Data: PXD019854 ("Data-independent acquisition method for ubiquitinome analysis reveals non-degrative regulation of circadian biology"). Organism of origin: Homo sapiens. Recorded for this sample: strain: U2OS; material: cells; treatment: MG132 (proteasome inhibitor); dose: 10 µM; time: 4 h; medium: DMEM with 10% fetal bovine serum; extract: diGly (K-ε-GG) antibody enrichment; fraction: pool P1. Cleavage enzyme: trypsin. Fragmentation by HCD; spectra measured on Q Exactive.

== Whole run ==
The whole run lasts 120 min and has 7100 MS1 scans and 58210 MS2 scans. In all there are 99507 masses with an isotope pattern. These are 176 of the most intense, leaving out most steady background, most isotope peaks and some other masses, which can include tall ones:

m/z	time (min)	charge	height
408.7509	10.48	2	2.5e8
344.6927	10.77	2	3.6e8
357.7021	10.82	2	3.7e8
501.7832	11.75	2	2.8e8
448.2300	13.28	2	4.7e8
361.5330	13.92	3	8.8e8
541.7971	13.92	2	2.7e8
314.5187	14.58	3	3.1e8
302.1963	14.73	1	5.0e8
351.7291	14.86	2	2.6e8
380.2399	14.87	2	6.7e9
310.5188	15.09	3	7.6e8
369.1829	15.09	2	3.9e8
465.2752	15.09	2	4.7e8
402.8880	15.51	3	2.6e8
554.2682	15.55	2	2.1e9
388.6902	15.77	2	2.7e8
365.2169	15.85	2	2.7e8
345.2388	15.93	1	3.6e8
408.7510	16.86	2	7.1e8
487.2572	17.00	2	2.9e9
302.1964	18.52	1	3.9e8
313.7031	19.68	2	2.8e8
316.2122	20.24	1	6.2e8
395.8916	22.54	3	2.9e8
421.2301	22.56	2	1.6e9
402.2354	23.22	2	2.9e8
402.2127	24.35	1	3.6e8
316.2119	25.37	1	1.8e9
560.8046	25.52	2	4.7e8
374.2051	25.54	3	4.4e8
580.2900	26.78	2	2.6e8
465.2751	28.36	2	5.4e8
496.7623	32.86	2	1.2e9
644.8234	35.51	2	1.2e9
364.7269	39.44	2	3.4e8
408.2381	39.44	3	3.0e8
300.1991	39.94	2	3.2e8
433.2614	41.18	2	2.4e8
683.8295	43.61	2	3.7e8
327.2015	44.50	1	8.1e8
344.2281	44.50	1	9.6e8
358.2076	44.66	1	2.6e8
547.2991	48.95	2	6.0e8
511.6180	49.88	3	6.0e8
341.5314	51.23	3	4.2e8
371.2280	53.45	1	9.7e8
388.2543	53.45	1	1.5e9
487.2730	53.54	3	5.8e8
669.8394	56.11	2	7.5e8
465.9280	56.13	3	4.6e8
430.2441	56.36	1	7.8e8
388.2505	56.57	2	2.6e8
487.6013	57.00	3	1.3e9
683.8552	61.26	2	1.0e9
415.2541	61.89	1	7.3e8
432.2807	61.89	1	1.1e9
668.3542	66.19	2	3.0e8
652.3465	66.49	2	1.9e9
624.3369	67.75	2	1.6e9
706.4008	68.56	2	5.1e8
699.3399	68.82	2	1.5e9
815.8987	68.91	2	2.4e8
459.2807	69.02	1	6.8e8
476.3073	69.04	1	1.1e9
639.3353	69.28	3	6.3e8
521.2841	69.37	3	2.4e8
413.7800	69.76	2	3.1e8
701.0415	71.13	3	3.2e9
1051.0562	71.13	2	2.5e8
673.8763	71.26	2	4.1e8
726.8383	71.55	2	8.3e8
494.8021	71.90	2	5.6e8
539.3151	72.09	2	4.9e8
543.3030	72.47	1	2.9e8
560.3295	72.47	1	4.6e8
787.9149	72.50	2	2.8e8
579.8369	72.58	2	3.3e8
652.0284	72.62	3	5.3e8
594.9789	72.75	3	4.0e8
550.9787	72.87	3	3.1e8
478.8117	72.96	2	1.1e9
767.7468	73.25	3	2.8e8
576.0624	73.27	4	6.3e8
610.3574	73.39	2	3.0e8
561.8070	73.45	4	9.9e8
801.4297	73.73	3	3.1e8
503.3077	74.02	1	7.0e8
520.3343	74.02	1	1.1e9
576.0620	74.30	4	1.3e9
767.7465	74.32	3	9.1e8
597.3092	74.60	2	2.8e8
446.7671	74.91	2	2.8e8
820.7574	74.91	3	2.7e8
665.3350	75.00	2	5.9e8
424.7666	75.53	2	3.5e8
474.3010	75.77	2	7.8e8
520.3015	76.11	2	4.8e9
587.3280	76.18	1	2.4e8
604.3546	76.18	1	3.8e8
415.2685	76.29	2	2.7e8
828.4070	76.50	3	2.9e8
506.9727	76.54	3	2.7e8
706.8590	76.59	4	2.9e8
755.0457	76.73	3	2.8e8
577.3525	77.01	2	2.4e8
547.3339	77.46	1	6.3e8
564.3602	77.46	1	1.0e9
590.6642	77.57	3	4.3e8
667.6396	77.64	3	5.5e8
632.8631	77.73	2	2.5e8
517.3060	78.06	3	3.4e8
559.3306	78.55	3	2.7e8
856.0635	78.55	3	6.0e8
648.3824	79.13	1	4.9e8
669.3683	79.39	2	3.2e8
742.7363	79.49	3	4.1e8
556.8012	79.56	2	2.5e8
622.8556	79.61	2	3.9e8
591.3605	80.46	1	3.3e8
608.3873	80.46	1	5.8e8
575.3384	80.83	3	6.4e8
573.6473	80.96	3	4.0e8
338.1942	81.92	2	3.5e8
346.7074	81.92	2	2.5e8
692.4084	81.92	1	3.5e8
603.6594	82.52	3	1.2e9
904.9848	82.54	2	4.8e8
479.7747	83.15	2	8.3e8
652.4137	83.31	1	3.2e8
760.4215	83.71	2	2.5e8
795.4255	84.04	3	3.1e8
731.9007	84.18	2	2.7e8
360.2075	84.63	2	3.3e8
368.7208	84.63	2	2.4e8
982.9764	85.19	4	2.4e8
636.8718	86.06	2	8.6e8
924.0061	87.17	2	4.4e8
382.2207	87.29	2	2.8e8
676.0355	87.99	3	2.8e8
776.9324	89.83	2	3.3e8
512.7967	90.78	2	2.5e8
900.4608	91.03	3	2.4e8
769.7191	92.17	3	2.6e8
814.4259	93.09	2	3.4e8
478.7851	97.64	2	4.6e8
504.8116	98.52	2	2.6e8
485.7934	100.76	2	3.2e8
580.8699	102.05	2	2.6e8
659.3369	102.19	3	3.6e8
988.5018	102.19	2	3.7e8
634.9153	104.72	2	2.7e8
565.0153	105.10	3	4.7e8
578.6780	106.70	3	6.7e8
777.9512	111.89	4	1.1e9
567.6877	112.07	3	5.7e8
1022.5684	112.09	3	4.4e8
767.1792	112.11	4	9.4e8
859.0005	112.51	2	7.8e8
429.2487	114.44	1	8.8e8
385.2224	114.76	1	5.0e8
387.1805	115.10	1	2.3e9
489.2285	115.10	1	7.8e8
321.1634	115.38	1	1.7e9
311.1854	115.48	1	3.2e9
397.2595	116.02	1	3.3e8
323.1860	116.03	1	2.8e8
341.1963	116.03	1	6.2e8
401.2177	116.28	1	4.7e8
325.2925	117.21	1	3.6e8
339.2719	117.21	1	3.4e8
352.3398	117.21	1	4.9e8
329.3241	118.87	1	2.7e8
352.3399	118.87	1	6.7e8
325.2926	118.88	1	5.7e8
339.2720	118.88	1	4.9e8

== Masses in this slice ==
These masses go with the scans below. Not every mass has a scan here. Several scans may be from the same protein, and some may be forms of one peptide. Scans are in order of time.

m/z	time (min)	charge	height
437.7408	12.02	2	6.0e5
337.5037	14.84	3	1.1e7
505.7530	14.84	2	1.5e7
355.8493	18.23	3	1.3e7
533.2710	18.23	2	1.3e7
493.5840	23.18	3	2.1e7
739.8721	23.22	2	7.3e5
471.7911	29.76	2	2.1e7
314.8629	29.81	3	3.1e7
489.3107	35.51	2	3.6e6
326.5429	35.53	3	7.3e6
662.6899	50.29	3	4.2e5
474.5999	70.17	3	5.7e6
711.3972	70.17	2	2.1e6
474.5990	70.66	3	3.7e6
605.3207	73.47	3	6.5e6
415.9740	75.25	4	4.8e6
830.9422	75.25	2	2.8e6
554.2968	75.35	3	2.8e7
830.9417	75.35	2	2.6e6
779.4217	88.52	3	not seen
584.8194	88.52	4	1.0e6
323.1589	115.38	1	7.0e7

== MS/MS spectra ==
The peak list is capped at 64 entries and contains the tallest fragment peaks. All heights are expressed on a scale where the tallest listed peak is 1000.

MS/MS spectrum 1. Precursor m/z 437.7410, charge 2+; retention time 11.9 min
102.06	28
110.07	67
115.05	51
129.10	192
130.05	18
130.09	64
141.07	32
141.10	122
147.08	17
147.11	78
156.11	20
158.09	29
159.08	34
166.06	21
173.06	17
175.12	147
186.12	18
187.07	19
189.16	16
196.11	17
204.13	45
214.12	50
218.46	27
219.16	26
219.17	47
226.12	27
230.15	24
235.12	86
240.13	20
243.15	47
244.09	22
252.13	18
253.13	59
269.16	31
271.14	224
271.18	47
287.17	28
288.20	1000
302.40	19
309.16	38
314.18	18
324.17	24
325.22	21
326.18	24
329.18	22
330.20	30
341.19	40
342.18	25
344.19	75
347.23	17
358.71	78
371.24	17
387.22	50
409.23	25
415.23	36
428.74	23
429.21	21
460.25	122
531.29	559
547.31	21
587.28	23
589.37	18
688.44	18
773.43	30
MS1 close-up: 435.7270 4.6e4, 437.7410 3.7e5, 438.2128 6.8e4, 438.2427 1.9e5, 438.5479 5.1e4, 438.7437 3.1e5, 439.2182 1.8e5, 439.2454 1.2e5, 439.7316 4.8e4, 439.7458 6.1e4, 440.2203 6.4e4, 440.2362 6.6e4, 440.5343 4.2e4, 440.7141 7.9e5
Assignment: TK[GG]AGDLR (prob. 99%)
Ions assigned: y1 at 175.12 | y2 at 288.20 | y4 at 460.25 | y5 at 531.29 | y6 at 773.43 | y6^2+ at 387.22 | b2 at 344.19 | b3 at 415.23 | b5 at 587.28 | y1-17 at 158.09 | y2-17 at 271.18 | b2-18 at 326.18 | parent-18^2+ at 428.74 | int GD at 173.06 | int AGD at 244.09 | int K[GG]A at 314.18

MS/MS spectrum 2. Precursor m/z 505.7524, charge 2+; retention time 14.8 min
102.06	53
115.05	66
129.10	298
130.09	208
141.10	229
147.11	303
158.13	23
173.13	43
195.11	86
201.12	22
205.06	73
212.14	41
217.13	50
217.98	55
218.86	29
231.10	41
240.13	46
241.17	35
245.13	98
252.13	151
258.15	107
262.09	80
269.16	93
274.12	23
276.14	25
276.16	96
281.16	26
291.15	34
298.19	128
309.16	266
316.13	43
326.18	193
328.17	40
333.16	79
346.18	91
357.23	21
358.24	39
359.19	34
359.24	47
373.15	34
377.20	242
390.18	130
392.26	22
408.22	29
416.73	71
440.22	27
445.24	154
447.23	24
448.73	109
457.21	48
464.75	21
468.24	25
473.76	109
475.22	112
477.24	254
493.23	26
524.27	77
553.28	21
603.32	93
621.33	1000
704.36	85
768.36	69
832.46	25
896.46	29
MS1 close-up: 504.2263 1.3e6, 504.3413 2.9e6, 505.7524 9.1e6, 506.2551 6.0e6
Assignment: K[GG]M[Oxidation]PFTEK (prob. 99%)
Ions assigned: y1 at 147.11 | y2 at 276.16 | y3 at 377.20 | y4 at 524.27 | y5 at 621.33 | y6 at 768.36 | b2 at 390.18 | y1-18 at 129.10 | y1-17 at 130.09 | y2-18 at 258.15 | y3-18 at 359.19 | y5-18 at 603.32 | y6-64 at 704.36 | b2-64 at 326.18 | b2-17 at 373.15 | parent-64^2+ at 473.76 | int PFT-18 at 328.17 | int PFT at 346.18 | int PFTE at 475.22 | immonium E at 102.06

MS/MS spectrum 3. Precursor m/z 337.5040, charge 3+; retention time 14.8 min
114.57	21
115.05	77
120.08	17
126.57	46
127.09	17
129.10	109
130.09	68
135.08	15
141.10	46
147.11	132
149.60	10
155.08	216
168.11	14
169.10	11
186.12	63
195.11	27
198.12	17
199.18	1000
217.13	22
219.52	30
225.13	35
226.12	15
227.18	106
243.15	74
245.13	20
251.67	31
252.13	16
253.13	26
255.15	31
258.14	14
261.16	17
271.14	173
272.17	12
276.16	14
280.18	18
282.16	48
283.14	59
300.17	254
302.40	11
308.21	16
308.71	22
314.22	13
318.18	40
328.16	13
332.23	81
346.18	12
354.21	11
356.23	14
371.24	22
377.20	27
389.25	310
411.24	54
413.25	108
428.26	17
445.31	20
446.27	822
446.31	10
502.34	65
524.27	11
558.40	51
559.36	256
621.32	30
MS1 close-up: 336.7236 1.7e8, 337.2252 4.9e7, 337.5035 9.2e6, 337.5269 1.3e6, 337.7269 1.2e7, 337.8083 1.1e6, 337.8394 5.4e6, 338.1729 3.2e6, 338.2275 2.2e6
Same neutral mass as scan 2, at another charge and at about the same time. Recurring here: scan 2's y1, y2, y3, y4 and y5.
Assignment: K[GG]M[Oxidation]PFTEK (prob. 90%)
Ions assigned: y1 at 147.11 | y2 at 276.16 | y3 at 377.20 | y4 at 524.27 | y5 at 621.32 | y1-18 at 129.10 | y1-17 at 130.09 | y2-18 at 258.14 | immonium F at 120.08

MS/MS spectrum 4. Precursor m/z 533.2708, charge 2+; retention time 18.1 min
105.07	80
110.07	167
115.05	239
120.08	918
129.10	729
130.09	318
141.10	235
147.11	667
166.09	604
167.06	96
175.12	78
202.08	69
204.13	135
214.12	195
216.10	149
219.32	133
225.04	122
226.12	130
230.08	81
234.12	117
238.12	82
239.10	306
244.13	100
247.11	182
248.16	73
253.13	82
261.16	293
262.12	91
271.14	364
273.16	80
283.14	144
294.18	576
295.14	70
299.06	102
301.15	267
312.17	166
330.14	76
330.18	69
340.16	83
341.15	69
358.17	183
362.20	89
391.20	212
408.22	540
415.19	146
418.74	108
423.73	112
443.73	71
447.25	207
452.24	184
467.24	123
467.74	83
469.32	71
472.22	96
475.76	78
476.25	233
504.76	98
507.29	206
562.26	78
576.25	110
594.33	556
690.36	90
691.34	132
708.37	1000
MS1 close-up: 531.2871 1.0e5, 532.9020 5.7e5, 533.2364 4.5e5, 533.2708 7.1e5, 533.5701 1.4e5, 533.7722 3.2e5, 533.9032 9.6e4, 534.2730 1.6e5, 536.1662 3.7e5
Assignment: DK[GG]NSVNFK (prob. 99%)
Ions assigned: y1 at 147.11 | y2 at 294.18 | y3 at 408.22 | y4 at 507.29 | y5 at 594.33 | y6 at 708.37 | y7^2+ at 475.76 | b2 at 358.17 | b3 at 472.22 | y1-18 at 129.10 | y1-17 at 130.09 | y3-17 at 391.20 | y6-18 at 690.36 | y6-17 at 691.34 | y7-17^2+ at 467.24 | b2-18 at 340.16 | b2-17 at 341.15 | a2 at 330.18 | int NS at 202.08 | int VN at 214.12 | int NF-28 at 234.12 | int NF at 262.12 | int NSV-18 at 283.14 | int NSV at 301.15 | int NSVN at 415.19 | immonium F at 120.08

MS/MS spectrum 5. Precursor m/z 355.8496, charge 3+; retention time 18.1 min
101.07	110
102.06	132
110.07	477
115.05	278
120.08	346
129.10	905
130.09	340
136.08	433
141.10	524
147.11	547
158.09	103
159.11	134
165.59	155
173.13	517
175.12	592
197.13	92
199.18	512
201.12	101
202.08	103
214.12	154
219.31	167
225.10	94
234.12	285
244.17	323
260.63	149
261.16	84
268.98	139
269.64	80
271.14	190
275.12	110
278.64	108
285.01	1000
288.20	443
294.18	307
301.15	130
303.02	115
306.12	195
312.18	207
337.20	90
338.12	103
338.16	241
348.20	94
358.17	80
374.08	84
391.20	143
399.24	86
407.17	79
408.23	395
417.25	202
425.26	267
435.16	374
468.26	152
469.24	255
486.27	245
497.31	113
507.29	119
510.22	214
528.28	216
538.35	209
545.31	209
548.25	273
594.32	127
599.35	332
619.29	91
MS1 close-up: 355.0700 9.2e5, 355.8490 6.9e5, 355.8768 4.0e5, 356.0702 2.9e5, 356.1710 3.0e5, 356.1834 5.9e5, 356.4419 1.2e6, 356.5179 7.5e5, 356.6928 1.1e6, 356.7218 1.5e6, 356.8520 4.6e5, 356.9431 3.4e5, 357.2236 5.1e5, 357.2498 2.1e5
Same neutral mass as scan 4, at another charge and at about the same time. Shared peaks include that scan's b2, y1, y2, y3, y4 and y5.
Assignment: DK[GG]NSVNFK (prob. 99%)
Ions assigned: y1 at 147.11 | y2 at 294.18 | y3 at 408.23 | y4 at 507.29 | y5 at 594.32 | b2 at 358.17 | y1-18 at 129.10 | y1-17 at 130.09 | y3-17 at 391.20 | immonium F at 120.08

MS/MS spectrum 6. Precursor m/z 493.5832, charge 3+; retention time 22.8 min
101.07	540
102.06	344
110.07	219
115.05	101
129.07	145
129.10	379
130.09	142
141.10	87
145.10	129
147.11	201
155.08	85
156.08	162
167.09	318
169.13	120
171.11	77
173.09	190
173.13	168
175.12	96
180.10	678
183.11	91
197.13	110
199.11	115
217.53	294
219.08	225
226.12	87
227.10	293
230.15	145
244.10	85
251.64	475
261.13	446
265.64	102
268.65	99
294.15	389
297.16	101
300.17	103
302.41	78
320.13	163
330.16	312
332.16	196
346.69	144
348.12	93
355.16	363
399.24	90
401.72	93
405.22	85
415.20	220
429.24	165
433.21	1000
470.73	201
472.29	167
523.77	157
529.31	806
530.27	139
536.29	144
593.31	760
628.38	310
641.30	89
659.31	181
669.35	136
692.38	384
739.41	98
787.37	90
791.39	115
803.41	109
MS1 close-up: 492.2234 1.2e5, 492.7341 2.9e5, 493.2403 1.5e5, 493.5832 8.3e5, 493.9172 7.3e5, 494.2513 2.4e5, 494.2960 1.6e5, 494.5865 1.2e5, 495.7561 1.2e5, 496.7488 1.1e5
Assignment: IM[Oxidation]ATPEQVGK[GG]M[Oxidation]K (prob. 99%)
Ions assigned: y1 at 147.11 | y2 at 294.15 | y3 at 536.29 | y3^2+ at 268.65 | y4 at 593.31 | y4^2+ at 297.16 | y5 at 692.38 | y5^2+ at 346.69 | y8^2+ at 523.77 | b2 at 261.13 | b3 at 332.16 | b4 at 433.21 | b5 at 530.27 | b6 at 659.31 | b7 at 787.37 | y1-18 at 129.10 | y1-17 at 130.09 | y2-64 at 230.15 | y3-64 at 472.29 | y4-64 at 529.31 | y5-64 at 628.38 | y6-17 at 803.41 | b2-64 at 197.13 | b4-18 at 415.20 | b6-18 at 641.30 | a4 at 405.22 | int M[Oxidation]AT at 320.13 | int PEQ at 355.16 | int VGK[GG] at 399.24 | immonium Q at 101.07 | immonium E at 102.06

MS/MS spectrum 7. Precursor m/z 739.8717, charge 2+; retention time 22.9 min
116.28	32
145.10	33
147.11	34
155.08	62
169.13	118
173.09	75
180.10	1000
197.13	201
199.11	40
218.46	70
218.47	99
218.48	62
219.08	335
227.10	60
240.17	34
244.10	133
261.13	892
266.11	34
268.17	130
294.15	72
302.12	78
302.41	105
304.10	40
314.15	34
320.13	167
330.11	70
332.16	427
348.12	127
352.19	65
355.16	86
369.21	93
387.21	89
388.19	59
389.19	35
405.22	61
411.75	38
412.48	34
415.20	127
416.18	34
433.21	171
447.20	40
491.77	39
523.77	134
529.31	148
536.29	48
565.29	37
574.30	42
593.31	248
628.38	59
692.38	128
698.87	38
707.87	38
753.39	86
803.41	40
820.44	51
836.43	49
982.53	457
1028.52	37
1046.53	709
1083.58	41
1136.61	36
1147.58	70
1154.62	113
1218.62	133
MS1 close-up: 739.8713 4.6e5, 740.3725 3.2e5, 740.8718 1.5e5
The same neutral mass as scan 6, in a different charge state and at about the same time. Recurring here: scan 6's b3, b4, y1, y2, y3, y4, y5 and y8^2+.
Assignment: IM[Oxidation]ATPEQVGK[GG]M[Oxidation]K (prob. 99%)
Ions assigned: y1 at 147.11 | y2 at 294.15 | y3 at 536.29 | y4 at 593.31 | y5 at 692.38 | y6 at 820.44 | y8 at 1046.53 | y8^2+ at 523.77 | y9 at 1147.58 | y9^2+ at 574.30 | y10 at 1218.62 | b2 at 261.13 | b3 at 332.16 | b4 at 433.21 | y4-64 at 529.31 | y5-64 at 628.38 | y6-17 at 803.41 | y8-64 at 982.53 | y8-18 at 1028.52 | y8-64^2+ at 491.77 | y9-64 at 1083.58 | y9-18^2+ at 565.29 | y10-64 at 1154.62 | b2-64 at 197.13 | b3-64 at 268.17 | b3-18 at 314.15 | b4-64 at 369.21 | b4-18 at 415.20 | a4 at 405.22 | parent-64^2+ at 707.87 | int AT-28 at 145.10 | int AT-18 at 155.08 | int AT at 173.09 | int TP at 199.11 | int M[Oxidation]A at 219.08 | int PE at 227.10 | int M[Oxidation]AT-18 at 302.12 | int M[Oxidation]AT at 320.13 | int PEQ at 355.16 | int GK[GG]M[Oxidation] at 447.20 | int PEQVGK[GG] at 753.39

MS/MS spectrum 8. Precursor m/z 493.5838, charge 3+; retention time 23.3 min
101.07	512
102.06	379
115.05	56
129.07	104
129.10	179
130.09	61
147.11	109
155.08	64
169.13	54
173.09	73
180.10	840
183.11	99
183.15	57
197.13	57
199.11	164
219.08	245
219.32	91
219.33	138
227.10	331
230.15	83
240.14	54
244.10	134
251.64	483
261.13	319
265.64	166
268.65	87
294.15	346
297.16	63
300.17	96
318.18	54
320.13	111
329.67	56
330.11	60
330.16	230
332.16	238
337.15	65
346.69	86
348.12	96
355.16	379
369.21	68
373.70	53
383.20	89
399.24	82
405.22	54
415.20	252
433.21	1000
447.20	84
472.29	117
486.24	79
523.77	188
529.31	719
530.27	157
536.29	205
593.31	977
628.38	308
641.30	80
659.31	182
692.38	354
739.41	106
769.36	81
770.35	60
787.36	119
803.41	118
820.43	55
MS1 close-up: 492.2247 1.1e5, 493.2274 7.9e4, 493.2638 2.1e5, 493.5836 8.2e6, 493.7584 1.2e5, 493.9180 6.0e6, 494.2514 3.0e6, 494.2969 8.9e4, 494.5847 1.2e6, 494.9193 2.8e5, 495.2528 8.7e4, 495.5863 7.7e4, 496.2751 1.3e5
The same neutral mass as scan 7, in a different charge state and at about the same time. Recurring here: scan 7's b4, y1, y2, y3, y4, y5, y6 and y8^2+.
Assignment: IM[Oxidation]ATPEQVGK[GG]M[Oxidation]K (prob. 99%)
Ions assigned: y1 at 147.11 | y2 at 294.15 | y3 at 536.29 | y3^2+ at 268.65 | y4 at 593.31 | y4^2+ at 297.16 | y5 at 692.38 | y5^2+ at 346.69 | y6 at 820.43 | y8^2+ at 523.77 | b2 at 261.13 | b3 at 332.16 | b4 at 433.21 | b5 at 530.27 | b6 at 659.31 | b7 at 787.36 | y1-18 at 129.10 | y1-17 at 130.09 | y2-64 at 230.15 | y3-64 at 472.29 | y4-64 at 529.31 | y5-64 at 628.38 | y6-17 at 803.41 | b2-64 at 197.13 | b4-64 at 369.21 | b4-18 at 415.20 | b6-18 at 641.30 | b7-18 at 769.36 | a4 at 405.22 | int AT-18 at 155.08 | int AT at 173.09 | int TP at 199.11 | int M[Oxidation]A at 219.08 | int PE at 227.10 | int GK[GG] at 300.17 | int M[Oxidation]AT at 320.13 | int PEQ-18 at 337.15 | int PEQ at 355.16 | int VGK[GG] at 399.24 | int GK[GG]M[Oxidation] at 447.20 | immonium Q at 101.07 | immonium E at 102.06

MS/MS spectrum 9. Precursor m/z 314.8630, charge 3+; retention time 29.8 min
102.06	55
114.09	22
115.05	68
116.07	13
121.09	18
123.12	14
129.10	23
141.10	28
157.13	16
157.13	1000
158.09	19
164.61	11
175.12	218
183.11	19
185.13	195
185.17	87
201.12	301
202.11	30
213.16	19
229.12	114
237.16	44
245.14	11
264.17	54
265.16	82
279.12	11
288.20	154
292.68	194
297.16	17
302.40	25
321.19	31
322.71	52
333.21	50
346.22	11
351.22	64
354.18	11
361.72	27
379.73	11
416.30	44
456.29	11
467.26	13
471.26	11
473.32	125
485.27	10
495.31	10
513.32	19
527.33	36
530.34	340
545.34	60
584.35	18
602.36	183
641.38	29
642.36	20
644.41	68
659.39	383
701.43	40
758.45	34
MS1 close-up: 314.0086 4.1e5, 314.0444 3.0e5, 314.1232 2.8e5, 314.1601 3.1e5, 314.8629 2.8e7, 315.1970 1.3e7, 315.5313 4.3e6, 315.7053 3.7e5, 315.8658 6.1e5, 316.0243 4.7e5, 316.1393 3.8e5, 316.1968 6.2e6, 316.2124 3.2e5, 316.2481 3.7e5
Assignment: AIVEK[GG]LR (prob. 99%)
Ions assigned: y1 at 175.12 | y2 at 288.20 | y3 at 530.34 | y4 at 659.39 | y5 at 758.45 | y5^2+ at 379.73 | b2 at 185.13 | y1-17 at 158.09 | y3-17 at 513.32 | y4-18 at 641.38 | y4-18^2+ at 321.19 | a2 at 157.13 | int IV-28 at 185.17 | int VE-28 at 201.12 | int IV at 213.16 | int VE at 229.12 | int EK[GG]L-18 at 467.26 | int VEK[GG] at 471.26 | int EK[GG]L at 485.27 | immonium E at 102.06

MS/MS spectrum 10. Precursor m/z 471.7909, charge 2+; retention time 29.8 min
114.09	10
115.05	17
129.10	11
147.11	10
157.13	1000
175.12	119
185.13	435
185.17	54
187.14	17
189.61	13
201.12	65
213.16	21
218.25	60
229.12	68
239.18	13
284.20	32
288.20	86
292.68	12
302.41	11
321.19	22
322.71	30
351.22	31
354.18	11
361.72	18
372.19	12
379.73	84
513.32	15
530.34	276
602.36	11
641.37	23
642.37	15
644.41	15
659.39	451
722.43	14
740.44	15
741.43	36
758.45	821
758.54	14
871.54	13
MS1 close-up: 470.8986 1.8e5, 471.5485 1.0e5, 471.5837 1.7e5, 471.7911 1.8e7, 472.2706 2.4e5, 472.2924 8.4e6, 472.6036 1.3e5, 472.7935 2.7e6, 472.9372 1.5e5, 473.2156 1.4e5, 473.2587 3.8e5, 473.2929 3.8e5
The same neutral mass as scan 9, in a different charge state and at about the same time. Shared peaks include scan 9's b2, y1, y2, y3, y4, y5 and y5^2+.
Assignment: AIVEK[GG]LR (prob. 99%)
Ions assigned: y1 at 175.12 | y2 at 288.20 | y3 at 530.34 | y4 at 659.39 | y5 at 758.45 | y5^2+ at 379.73 | y6 at 871.54 | b2 at 185.13 | b3 at 284.20 | y3-17 at 513.32 | y4-18 at 641.37 | y4-18^2+ at 321.19 | y5-18 at 740.44 | y5-17 at 741.43 | a2 at 157.13 | int IV-28 at 185.17 | int VE-28 at 201.12 | int IV at 213.16 | int VE at 229.12 | int EK[GG]-18 at 354.18 | int EK[GG] at 372.19

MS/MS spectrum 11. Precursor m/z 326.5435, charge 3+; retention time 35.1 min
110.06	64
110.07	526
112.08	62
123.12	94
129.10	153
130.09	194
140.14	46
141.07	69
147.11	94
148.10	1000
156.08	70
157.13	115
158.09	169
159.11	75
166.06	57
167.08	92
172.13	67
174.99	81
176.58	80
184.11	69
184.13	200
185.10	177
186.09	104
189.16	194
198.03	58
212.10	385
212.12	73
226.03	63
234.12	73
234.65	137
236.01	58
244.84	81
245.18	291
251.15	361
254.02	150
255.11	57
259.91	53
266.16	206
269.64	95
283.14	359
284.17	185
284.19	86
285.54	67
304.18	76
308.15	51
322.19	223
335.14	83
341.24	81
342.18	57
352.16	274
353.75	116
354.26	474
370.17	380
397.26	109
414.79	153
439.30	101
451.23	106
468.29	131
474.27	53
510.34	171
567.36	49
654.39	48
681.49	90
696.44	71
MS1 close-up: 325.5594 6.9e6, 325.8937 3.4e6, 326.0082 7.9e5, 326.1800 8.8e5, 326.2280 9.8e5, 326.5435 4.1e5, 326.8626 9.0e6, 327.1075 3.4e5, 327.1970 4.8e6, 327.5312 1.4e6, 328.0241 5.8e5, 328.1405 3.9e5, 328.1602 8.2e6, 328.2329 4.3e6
Assignment: ALK[GG]PPPIK (prob. 75%) or ALKPPPIK[GG] (prob. 10%)
The site of the modification is ambiguous.
Ions assigned for the first candidate: y1 at 147.11 | y6^2+ at 397.26 | y1-18 at 129.10 | y1-17 at 130.09 | a2 at 157.13

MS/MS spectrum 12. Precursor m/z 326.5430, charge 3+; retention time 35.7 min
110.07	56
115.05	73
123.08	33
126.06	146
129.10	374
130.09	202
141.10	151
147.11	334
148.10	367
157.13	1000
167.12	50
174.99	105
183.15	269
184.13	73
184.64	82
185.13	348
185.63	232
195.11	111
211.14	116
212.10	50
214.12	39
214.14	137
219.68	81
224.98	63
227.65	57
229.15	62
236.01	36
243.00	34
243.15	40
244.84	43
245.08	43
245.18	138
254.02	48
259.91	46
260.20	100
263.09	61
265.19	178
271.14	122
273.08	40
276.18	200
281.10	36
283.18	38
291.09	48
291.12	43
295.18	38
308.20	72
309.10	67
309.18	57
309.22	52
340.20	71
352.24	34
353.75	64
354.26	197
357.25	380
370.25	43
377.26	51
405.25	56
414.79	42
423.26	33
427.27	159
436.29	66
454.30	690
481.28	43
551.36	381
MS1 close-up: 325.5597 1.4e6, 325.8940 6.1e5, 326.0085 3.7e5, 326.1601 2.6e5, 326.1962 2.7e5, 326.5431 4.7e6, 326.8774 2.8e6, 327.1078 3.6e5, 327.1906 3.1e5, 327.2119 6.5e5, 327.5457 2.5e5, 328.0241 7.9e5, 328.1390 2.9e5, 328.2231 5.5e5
Assignment: ALK[GG]PPPIK (prob. 99%)
Ions assigned: y1 at 147.11 | y2 at 260.20 | y3 at 357.25 | y4 at 454.30 | y4^2+ at 227.65 | y5 at 551.36 | y5^2+ at 276.18 | b2 at 185.13 | b3 at 427.27 | b3^2+ at 214.14 | y1-18 at 129.10 | y1-17 at 130.09 | y4-18 at 436.29 | b2-18 at 167.12 | a2 at 157.13 | int PI-28 at 183.15 | int PP at 195.11 | int PI at 211.14 | int PPI at 308.20 | int K[GG]P at 340.20 | int PPPI at 405.25

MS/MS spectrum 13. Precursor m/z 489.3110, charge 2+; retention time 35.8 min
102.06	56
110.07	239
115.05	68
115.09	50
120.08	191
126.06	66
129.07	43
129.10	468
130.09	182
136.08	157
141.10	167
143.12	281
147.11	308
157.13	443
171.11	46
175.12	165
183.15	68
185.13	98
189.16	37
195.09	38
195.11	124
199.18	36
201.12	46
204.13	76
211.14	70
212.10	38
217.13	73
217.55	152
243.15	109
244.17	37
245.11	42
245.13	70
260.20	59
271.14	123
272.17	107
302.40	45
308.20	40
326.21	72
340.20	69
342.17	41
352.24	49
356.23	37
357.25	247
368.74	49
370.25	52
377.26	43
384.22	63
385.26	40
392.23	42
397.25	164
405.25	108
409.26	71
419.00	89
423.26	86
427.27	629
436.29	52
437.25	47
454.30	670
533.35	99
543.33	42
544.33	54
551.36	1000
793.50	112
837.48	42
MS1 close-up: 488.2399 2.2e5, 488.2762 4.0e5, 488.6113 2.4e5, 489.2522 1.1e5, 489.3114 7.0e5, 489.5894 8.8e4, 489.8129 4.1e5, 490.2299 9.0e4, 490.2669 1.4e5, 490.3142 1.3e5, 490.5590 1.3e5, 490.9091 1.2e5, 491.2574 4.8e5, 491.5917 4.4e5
Same neutral mass as scan 12, in a different charge state and at about the same time. Shared peaks include that scan's b2, b3, y1, y2, y3, y4 and y5.
Assignment: ALK[GG]PPPIK (prob. 99%)
Ions assigned: y1 at 147.11 | y2 at 260.20 | y3 at 357.25 | y4 at 454.30 | y5 at 551.36 | y6 at 793.50 | y6^2+ at 397.25 | b2 at 185.13 | b3 at 427.27 | y1-18 at 129.10 | y1-17 at 130.09 | y4-18 at 436.29 | b3-18 at 409.26 | a2 at 157.13 | int PI-28 at 183.15 | int PP at 195.11 | int PI at 211.14 | int PPI at 308.20 | int K[GG]P at 340.20 | int LK[GG] at 356.23 | int PPPI at 405.25 | int K[GG]PP at 437.25

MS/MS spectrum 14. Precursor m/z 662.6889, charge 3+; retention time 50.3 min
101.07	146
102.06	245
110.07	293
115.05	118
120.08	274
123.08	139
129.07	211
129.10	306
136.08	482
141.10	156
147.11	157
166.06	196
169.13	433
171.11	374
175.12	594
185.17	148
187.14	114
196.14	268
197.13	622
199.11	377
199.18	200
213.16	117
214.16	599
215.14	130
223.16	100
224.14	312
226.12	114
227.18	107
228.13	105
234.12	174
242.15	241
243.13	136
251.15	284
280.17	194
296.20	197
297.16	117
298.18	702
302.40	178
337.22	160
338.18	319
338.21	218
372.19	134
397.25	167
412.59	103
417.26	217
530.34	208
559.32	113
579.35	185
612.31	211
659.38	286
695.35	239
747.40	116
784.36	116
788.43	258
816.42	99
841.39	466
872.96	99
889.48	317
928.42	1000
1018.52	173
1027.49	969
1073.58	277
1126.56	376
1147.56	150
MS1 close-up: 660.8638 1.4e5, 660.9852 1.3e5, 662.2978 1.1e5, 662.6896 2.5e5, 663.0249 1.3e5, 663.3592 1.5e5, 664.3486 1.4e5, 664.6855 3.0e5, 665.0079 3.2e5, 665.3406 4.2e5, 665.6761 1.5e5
Assignment: QIILEK[GG]EETEELK[GG]R (prob. 90%)
Ions assigned: y1 at 175.12 | y2 at 417.26 | y3 at 530.34 | y4 at 659.38 | y5 at 788.43 | y6 at 889.48 | y7 at 1018.52 | y8 at 1147.56 | y9^2+ at 695.35 | y11^2+ at 816.42 | y12^2+ at 872.96 | b2 at 242.15 | b2-18 at 224.14 | b3-18 at 337.22 | b3-17 at 338.21 | b5-18 at 579.35 | a1 at 101.07 | a2 at 214.16 | immonium E at 102.06

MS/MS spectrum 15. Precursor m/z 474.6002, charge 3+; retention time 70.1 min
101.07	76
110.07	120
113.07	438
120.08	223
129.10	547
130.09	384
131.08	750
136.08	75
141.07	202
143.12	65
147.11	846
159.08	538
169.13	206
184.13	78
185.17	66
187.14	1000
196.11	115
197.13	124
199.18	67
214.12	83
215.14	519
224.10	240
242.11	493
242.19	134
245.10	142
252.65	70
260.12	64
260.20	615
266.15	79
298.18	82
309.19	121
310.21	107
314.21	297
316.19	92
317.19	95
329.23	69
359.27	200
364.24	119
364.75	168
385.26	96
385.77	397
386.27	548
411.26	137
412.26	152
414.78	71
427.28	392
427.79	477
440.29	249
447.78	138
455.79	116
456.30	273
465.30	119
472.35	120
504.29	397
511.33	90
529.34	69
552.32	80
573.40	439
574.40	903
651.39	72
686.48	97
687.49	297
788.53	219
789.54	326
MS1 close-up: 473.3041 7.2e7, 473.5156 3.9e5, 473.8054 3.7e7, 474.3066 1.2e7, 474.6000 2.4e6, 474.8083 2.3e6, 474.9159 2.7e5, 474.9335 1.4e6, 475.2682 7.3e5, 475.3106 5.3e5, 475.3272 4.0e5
Assignment: GTLGK[GG]FTVPM[Oxidation]LK (prob. 90%)
Ions assigned: y1 at 147.11 | y2 at 260.20 | y4 at 504.29 | y4^2+ at 252.65 | b2 at 159.08 | y1-18 at 129.10 | y1-17 at 130.09 | y2-18 at 242.19 | y4-64 at 440.29 | b2-18 at 141.07 | a2 at 131.08 | int TVP at 298.18 | immonium F at 120.08

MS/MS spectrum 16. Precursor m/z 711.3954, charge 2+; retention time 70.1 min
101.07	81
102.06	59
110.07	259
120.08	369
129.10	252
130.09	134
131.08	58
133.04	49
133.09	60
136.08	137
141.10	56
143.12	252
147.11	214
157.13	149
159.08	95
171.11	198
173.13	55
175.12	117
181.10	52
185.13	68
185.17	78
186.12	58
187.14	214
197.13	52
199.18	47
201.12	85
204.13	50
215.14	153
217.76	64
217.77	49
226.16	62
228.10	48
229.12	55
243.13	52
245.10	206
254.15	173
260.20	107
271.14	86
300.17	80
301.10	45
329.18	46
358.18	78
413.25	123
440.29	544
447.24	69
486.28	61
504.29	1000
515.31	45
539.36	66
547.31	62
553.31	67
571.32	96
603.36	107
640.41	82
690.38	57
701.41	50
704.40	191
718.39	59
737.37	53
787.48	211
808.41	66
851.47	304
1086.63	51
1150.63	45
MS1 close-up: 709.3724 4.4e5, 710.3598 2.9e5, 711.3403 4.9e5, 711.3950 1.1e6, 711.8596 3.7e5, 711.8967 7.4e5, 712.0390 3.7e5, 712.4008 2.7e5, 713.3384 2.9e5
The same neutral mass as scan 15, in a different charge state and at about the same time. Recurring here: that scan's b2, y1, y2 and y4.
Assignment: GTLGK[GG]FTVPM[Oxidation]LK (prob. 99%)
Ions assigned: y1 at 147.11 | y2 at 260.20 | y4 at 504.29 | y5 at 603.36 | y6 at 704.40 | y7 at 851.47 | y8^2+ at 547.31 | y9 at 1150.63 | b2 at 159.08 | b4 at 329.18 | b5 at 571.32 | b6 at 718.39 | y1-18 at 129.10 | y1-17 at 130.09 | y4-64 at 440.29 | y4-18 at 486.28 | y5-64 at 539.36 | y6-64 at 640.41 | y7-64 at 787.48 | y8-64^2+ at 515.31 | y9-64 at 1086.63 | b3-18 at 254.15 | b5-18 at 553.31 | a2 at 131.08 | int PM[Oxidation]L at 358.18 | int LGK[GG] at 413.25 | int GK[GG]F at 447.24 | immonium F at 120.08

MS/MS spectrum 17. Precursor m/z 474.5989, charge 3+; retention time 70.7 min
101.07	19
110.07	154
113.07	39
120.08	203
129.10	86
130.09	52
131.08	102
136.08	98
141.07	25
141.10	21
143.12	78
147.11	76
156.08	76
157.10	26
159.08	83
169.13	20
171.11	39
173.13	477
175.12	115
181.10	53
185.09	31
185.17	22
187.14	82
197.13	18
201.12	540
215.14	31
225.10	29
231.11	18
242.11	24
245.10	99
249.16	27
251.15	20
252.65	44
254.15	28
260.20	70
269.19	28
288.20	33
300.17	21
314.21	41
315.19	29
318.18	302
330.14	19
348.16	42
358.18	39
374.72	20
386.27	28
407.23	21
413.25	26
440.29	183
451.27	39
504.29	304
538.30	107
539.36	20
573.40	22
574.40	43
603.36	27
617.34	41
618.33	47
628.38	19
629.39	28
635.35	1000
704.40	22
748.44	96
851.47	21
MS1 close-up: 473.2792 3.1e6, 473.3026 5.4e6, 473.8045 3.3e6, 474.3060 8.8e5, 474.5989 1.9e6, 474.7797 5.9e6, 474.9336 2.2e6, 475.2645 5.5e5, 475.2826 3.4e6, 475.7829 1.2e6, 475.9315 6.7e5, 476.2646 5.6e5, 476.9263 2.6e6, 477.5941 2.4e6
Same neutral mass as scan 16, in a different charge state. The peaks in common include that scan's b2, y1, y2, y4, y5, y6 and y7.
Assignment: GTLGK[GG]FTVPM[Oxidation]LK (prob. 99%)
Ions assigned: y1 at 147.11 | y2 at 260.20 | y3 at 407.23 | y4 at 504.29 | y4^2+ at 252.65 | y5 at 603.36 | y6 at 704.40 | y7 at 851.47 | b2 at 159.08 | y1-18 at 129.10 | y1-17 at 130.09 | y4-64 at 440.29 | y5-64 at 539.36 | y8-18^2+ at 538.30 | b2-18 at 141.07 | b3-18 at 254.15 | a2 at 131.08 | int PM[Oxidation]L at 358.18 | int LGK[GG] at 413.25 | immonium F at 120.08

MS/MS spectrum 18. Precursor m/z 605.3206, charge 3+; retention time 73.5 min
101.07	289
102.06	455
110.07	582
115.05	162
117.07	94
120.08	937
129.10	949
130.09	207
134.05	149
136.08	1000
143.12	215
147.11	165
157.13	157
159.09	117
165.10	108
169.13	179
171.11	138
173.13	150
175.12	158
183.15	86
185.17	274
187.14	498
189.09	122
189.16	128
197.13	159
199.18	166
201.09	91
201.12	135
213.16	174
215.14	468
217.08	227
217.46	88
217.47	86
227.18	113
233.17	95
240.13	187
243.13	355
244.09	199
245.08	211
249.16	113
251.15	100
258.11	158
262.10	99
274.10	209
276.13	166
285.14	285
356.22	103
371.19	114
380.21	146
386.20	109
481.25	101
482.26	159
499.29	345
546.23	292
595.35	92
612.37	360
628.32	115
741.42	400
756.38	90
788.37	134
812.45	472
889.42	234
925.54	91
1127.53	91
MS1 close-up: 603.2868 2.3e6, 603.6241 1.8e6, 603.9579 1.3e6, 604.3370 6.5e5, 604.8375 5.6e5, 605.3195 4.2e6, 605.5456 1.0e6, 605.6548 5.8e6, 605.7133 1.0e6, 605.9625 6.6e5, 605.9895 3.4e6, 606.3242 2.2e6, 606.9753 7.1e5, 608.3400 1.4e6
Assignment: KQELLEALTK[GG]HFQD (prob. 99%)
Ions assigned: y1 at 134.05 | y2 at 262.10 | y4 at 546.23 | y5 at 788.37 | y6 at 889.42 | b3 at 386.20 | b4 at 499.29 | b5 at 612.37 | b6 at 741.42 | b7 at 812.45 | b8 at 925.54 | y2-18 at 244.09 | y2-17 at 245.08 | b2-17 at 240.13 | b4-17 at 482.26 | b5-17 at 595.35 | int ELL at 356.22 | int QEL at 371.19 | int TK[GG]H at 481.25 | int TK[GG]HF at 628.32 | immonium Q at 101.07 | immonium E at 102.06 | immonium H at 110.07 | immonium F at 120.08

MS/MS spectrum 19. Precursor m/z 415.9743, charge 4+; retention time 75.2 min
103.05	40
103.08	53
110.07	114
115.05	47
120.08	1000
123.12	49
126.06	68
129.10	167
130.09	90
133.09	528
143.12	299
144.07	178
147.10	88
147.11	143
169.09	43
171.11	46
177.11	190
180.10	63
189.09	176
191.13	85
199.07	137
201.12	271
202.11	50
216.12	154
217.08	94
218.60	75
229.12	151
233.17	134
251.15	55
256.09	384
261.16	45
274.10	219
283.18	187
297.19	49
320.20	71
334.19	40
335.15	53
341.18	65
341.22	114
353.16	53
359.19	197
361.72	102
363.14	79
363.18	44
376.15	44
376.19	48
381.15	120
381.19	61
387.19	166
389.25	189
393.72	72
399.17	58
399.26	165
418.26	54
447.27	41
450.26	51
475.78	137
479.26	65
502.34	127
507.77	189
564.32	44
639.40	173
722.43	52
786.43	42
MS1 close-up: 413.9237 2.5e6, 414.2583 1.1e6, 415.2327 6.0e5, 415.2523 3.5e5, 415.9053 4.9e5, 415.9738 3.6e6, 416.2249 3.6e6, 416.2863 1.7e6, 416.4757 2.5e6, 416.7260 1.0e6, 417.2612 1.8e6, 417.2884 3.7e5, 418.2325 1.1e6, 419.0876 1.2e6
Assignment: DTGIFLDLM[Oxidation]HLK[GG]K (prob. 99%)
Ions assigned: y1 at 147.11 | y2 at 389.25 | y3 at 502.34 | y4 at 639.40 | y4^2+ at 320.20 | y5 at 786.43 | y5^2+ at 393.72 | y6^2+ at 450.26 | y7^2+ at 507.77 | y8^2+ at 564.32 | b2 at 217.08 | b3 at 274.10 | b4 at 387.19 | y1-18 at 129.10 | y1-17 at 130.09 | y5-64 at 722.43 | y5-64^2+ at 361.72 | y6-64^2+ at 418.26 | y7-64^2+ at 475.78 | b2-18 at 199.07 | b3-18 at 256.09 | a2 at 189.09 | a4 at 359.19 | int GI-28 at 143.12 | int GI at 171.11 | int LD-28 at 201.12 | int LD at 229.12 | int IF-28 at 233.17 | int HL at 251.15 | int IF at 261.16 | int DLM[Oxidation] at 376.15 | int FLD at 376.19 | immonium H at 110.07 | immonium F at 120.08

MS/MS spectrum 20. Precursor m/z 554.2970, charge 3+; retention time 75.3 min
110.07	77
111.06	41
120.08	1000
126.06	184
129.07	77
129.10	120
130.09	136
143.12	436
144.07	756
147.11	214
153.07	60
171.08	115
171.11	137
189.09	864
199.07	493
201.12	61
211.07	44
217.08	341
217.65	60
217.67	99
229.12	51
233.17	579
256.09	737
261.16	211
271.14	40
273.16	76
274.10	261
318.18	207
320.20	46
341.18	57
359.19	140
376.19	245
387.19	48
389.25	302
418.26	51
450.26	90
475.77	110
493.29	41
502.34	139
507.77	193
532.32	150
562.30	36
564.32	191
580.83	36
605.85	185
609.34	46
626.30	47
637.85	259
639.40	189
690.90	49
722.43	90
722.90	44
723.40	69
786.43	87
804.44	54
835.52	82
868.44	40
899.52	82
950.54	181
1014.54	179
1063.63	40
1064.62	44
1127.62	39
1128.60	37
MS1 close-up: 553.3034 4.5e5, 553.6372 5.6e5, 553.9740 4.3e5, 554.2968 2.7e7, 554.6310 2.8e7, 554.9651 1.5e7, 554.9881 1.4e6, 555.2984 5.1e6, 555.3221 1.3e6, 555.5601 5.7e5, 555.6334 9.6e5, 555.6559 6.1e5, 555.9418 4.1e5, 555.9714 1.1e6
Same neutral mass as scan 19, at another charge and at about the same time. The peaks in common include that scan's y2, y3, y4, y4^2+, y5, y6^2+, y7^2+ and y8^2+.
Assignment: DTGIFLDLM[Oxidation]HLK[GG]K (prob. 99%)
Ions assigned: y1 at 147.11 | y2 at 389.25 | y3 at 502.34 | y4 at 639.40 | y4^2+ at 320.20 | y5 at 786.43 | y6 at 899.52 | y6^2+ at 450.26 | y7 at 1014.54 | y7^2+ at 507.77 | y8 at 1127.62 | y8^2+ at 564.32 | y9^2+ at 637.85 | y11^2+ at 722.90 | b2 at 217.08 | b3 at 274.10 | b4 at 387.19 | y1-18 at 129.10 | y1-17 at 130.09 | y5-64 at 722.43 | y6-64 at 835.52 | y6-64^2+ at 418.26 | y7-64 at 950.54 | y7-64^2+ at 475.77 | y8-64 at 1063.63 | y8-64^2+ at 532.32 | y9-64^2+ at 605.85 | y11-64^2+ at 690.90 | b2-18 at 199.07 | b3-18 at 256.09 | a2 at 189.09 | a4 at 359.19 | int GI-28 at 143.12 | int GI at 171.11 | int LD-28 at 201.12 | int LD at 229.12 | int IF-28 at 233.17 | int IF at 261.16 | int GIF at 318.18 | int FLD at 376.19 | int HLK[GG] at 493.29 | immonium H at 110.07 | immonium F at 120.08 | y11^2+ iso1 at 723.40

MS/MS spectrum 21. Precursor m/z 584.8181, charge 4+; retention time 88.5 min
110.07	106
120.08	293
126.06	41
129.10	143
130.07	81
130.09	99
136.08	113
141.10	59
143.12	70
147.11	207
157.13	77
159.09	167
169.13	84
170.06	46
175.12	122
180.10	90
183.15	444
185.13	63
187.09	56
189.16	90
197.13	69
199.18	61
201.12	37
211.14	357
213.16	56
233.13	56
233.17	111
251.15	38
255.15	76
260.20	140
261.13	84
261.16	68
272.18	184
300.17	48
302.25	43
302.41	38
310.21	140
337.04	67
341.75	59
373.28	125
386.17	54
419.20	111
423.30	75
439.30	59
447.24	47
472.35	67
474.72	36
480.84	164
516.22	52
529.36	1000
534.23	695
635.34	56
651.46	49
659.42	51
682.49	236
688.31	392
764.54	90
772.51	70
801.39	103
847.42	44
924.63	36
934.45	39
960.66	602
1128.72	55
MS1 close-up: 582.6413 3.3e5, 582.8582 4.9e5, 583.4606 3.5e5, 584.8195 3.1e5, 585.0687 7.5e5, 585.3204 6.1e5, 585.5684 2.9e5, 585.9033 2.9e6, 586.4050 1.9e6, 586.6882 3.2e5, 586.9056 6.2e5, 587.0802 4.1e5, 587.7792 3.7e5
Assignment: RFDDPGLM[Oxidation]LM[Oxidation]GFK[GG]PLVLLK (prob. 99%)
Ions assigned: y1 at 147.11 | y2 at 260.20 | y3 at 373.28 | y4 at 472.35 | y6 at 682.49 | y6^2+ at 341.75 | y7 at 924.63 | y9 at 1128.72 | b3 at 419.20 | b4 at 534.23 | b6 at 688.31 | b7 at 801.39 | b8^2+ at 474.72 | y1-18 at 129.10 | y1-17 at 130.09 | b4-18 at 516.22 | int PLV at 310.21 | int PLVL at 423.30 | int GFK[GG] at 447.24 | immonium F at 120.08

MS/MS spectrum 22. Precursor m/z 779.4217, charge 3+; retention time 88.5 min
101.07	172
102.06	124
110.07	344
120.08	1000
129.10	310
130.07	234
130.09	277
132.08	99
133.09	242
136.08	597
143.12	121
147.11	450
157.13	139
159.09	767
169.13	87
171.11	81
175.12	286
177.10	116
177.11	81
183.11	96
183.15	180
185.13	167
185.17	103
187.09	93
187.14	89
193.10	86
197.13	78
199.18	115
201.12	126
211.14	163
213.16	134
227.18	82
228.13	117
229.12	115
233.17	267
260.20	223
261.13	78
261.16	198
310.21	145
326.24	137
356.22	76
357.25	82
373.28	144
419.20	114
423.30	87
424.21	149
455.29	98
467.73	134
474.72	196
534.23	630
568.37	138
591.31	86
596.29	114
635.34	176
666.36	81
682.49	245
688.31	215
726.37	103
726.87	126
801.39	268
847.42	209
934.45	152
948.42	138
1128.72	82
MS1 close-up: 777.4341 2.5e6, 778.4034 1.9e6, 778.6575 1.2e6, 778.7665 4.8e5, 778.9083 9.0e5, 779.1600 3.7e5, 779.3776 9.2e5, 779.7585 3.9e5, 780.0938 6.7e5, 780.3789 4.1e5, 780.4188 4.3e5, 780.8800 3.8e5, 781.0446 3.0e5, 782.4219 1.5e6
The same neutral mass as scan 21, at another charge and at about the same time. The peaks in common include that scan's b6, b7, b8^2+, y1, y2, y3, y6 and y9.
Assignment: RFDDPGLM[Oxidation]LM[Oxidation]GFK[GG]PLVLLK (prob. 99%)
Ions assigned: y1 at 147.11 | y2 at 260.20 | y3 at 373.28 | y3^2+ at 187.14 | y6 at 682.49 | y9 at 1128.72 | b3 at 419.20 | b4 at 534.23 | b6 at 688.31 | b7 at 801.39 | b8 at 948.42 | b8^2+ at 474.72 | y1-18 at 129.10 | y1-17 at 130.09 | int PLV at 310.21 | int LVL at 326.24 | int PLVL at 423.30 | immonium F at 120.08

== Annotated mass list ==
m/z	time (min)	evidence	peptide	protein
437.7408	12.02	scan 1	TK[GG]AGDLR	XRCC6
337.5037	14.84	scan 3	K[GG]M[Oxidation]PFTEK	XRCC6
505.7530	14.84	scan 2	K[GG]M[Oxidation]PFTEK	XRCC6
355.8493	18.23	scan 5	DK[GG]NSVNFK	XRCC6
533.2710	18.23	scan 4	DK[GG]NSVNFK	XRCC6
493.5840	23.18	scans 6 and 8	IM[Oxidation]ATPEQVGK[GG]M[Oxidation]K	XRCC6
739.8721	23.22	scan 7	IM[Oxidation]ATPEQVGK[GG]M[Oxidation]K	XRCC6
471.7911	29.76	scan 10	AIVEK[GG]LR	XRCC6
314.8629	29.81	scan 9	AIVEK[GG]LR	XRCC6
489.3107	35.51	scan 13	ALK[GG]PPPIK	XRCC6
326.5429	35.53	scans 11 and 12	ALK[GG]PPPIK	XRCC6
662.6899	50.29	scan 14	QIILEK[GG]EETEELK[GG]R	XRCC6
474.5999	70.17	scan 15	GTLGK[GG]FTVPM[Oxidation]LK	XRCC6
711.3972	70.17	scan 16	GTLGK[GG]FTVPM[Oxidation]LK	XRCC6
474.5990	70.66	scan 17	GTLGK[GG]FTVPM[Oxidation]LK	XRCC6
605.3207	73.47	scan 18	KQELLEALTK[GG]HFQD	XRCC6
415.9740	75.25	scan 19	DTGIFLDLM[Oxidation]HLK[GG]K	XRCC6
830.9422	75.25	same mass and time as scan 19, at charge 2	DTGIFLDLM[Oxidation]HLK[GG]K	XRCC6
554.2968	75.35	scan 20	DTGIFLDLM[Oxidation]HLK[GG]K	XRCC6
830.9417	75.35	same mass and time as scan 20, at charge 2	DTGIFLDLM[Oxidation]HLK[GG]K	XRCC6
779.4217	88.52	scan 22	RFDDPGLM[Oxidation]LM[Oxidation]GFK[GG]PLVLLK	XRCC6
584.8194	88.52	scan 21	RFDDPGLM[Oxidation]LM[Oxidation]GFK[GG]PLVLLK	XRCC6
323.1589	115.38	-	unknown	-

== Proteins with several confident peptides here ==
- Scans 1, 2, 3, 4, 5, 6, 7, 8, 9, 10, 11, 12, 13, 14, 15, 16, 17, 18, 19, 20, 21 and 22: 11 peptides of X-ray repair cross-complementing protein 6 (XRCC6, P12956). These scans cover residues 93-100, 188-207, 280-287, 326-357, 445-470, 571-582 and 596-609 of its 609 residues.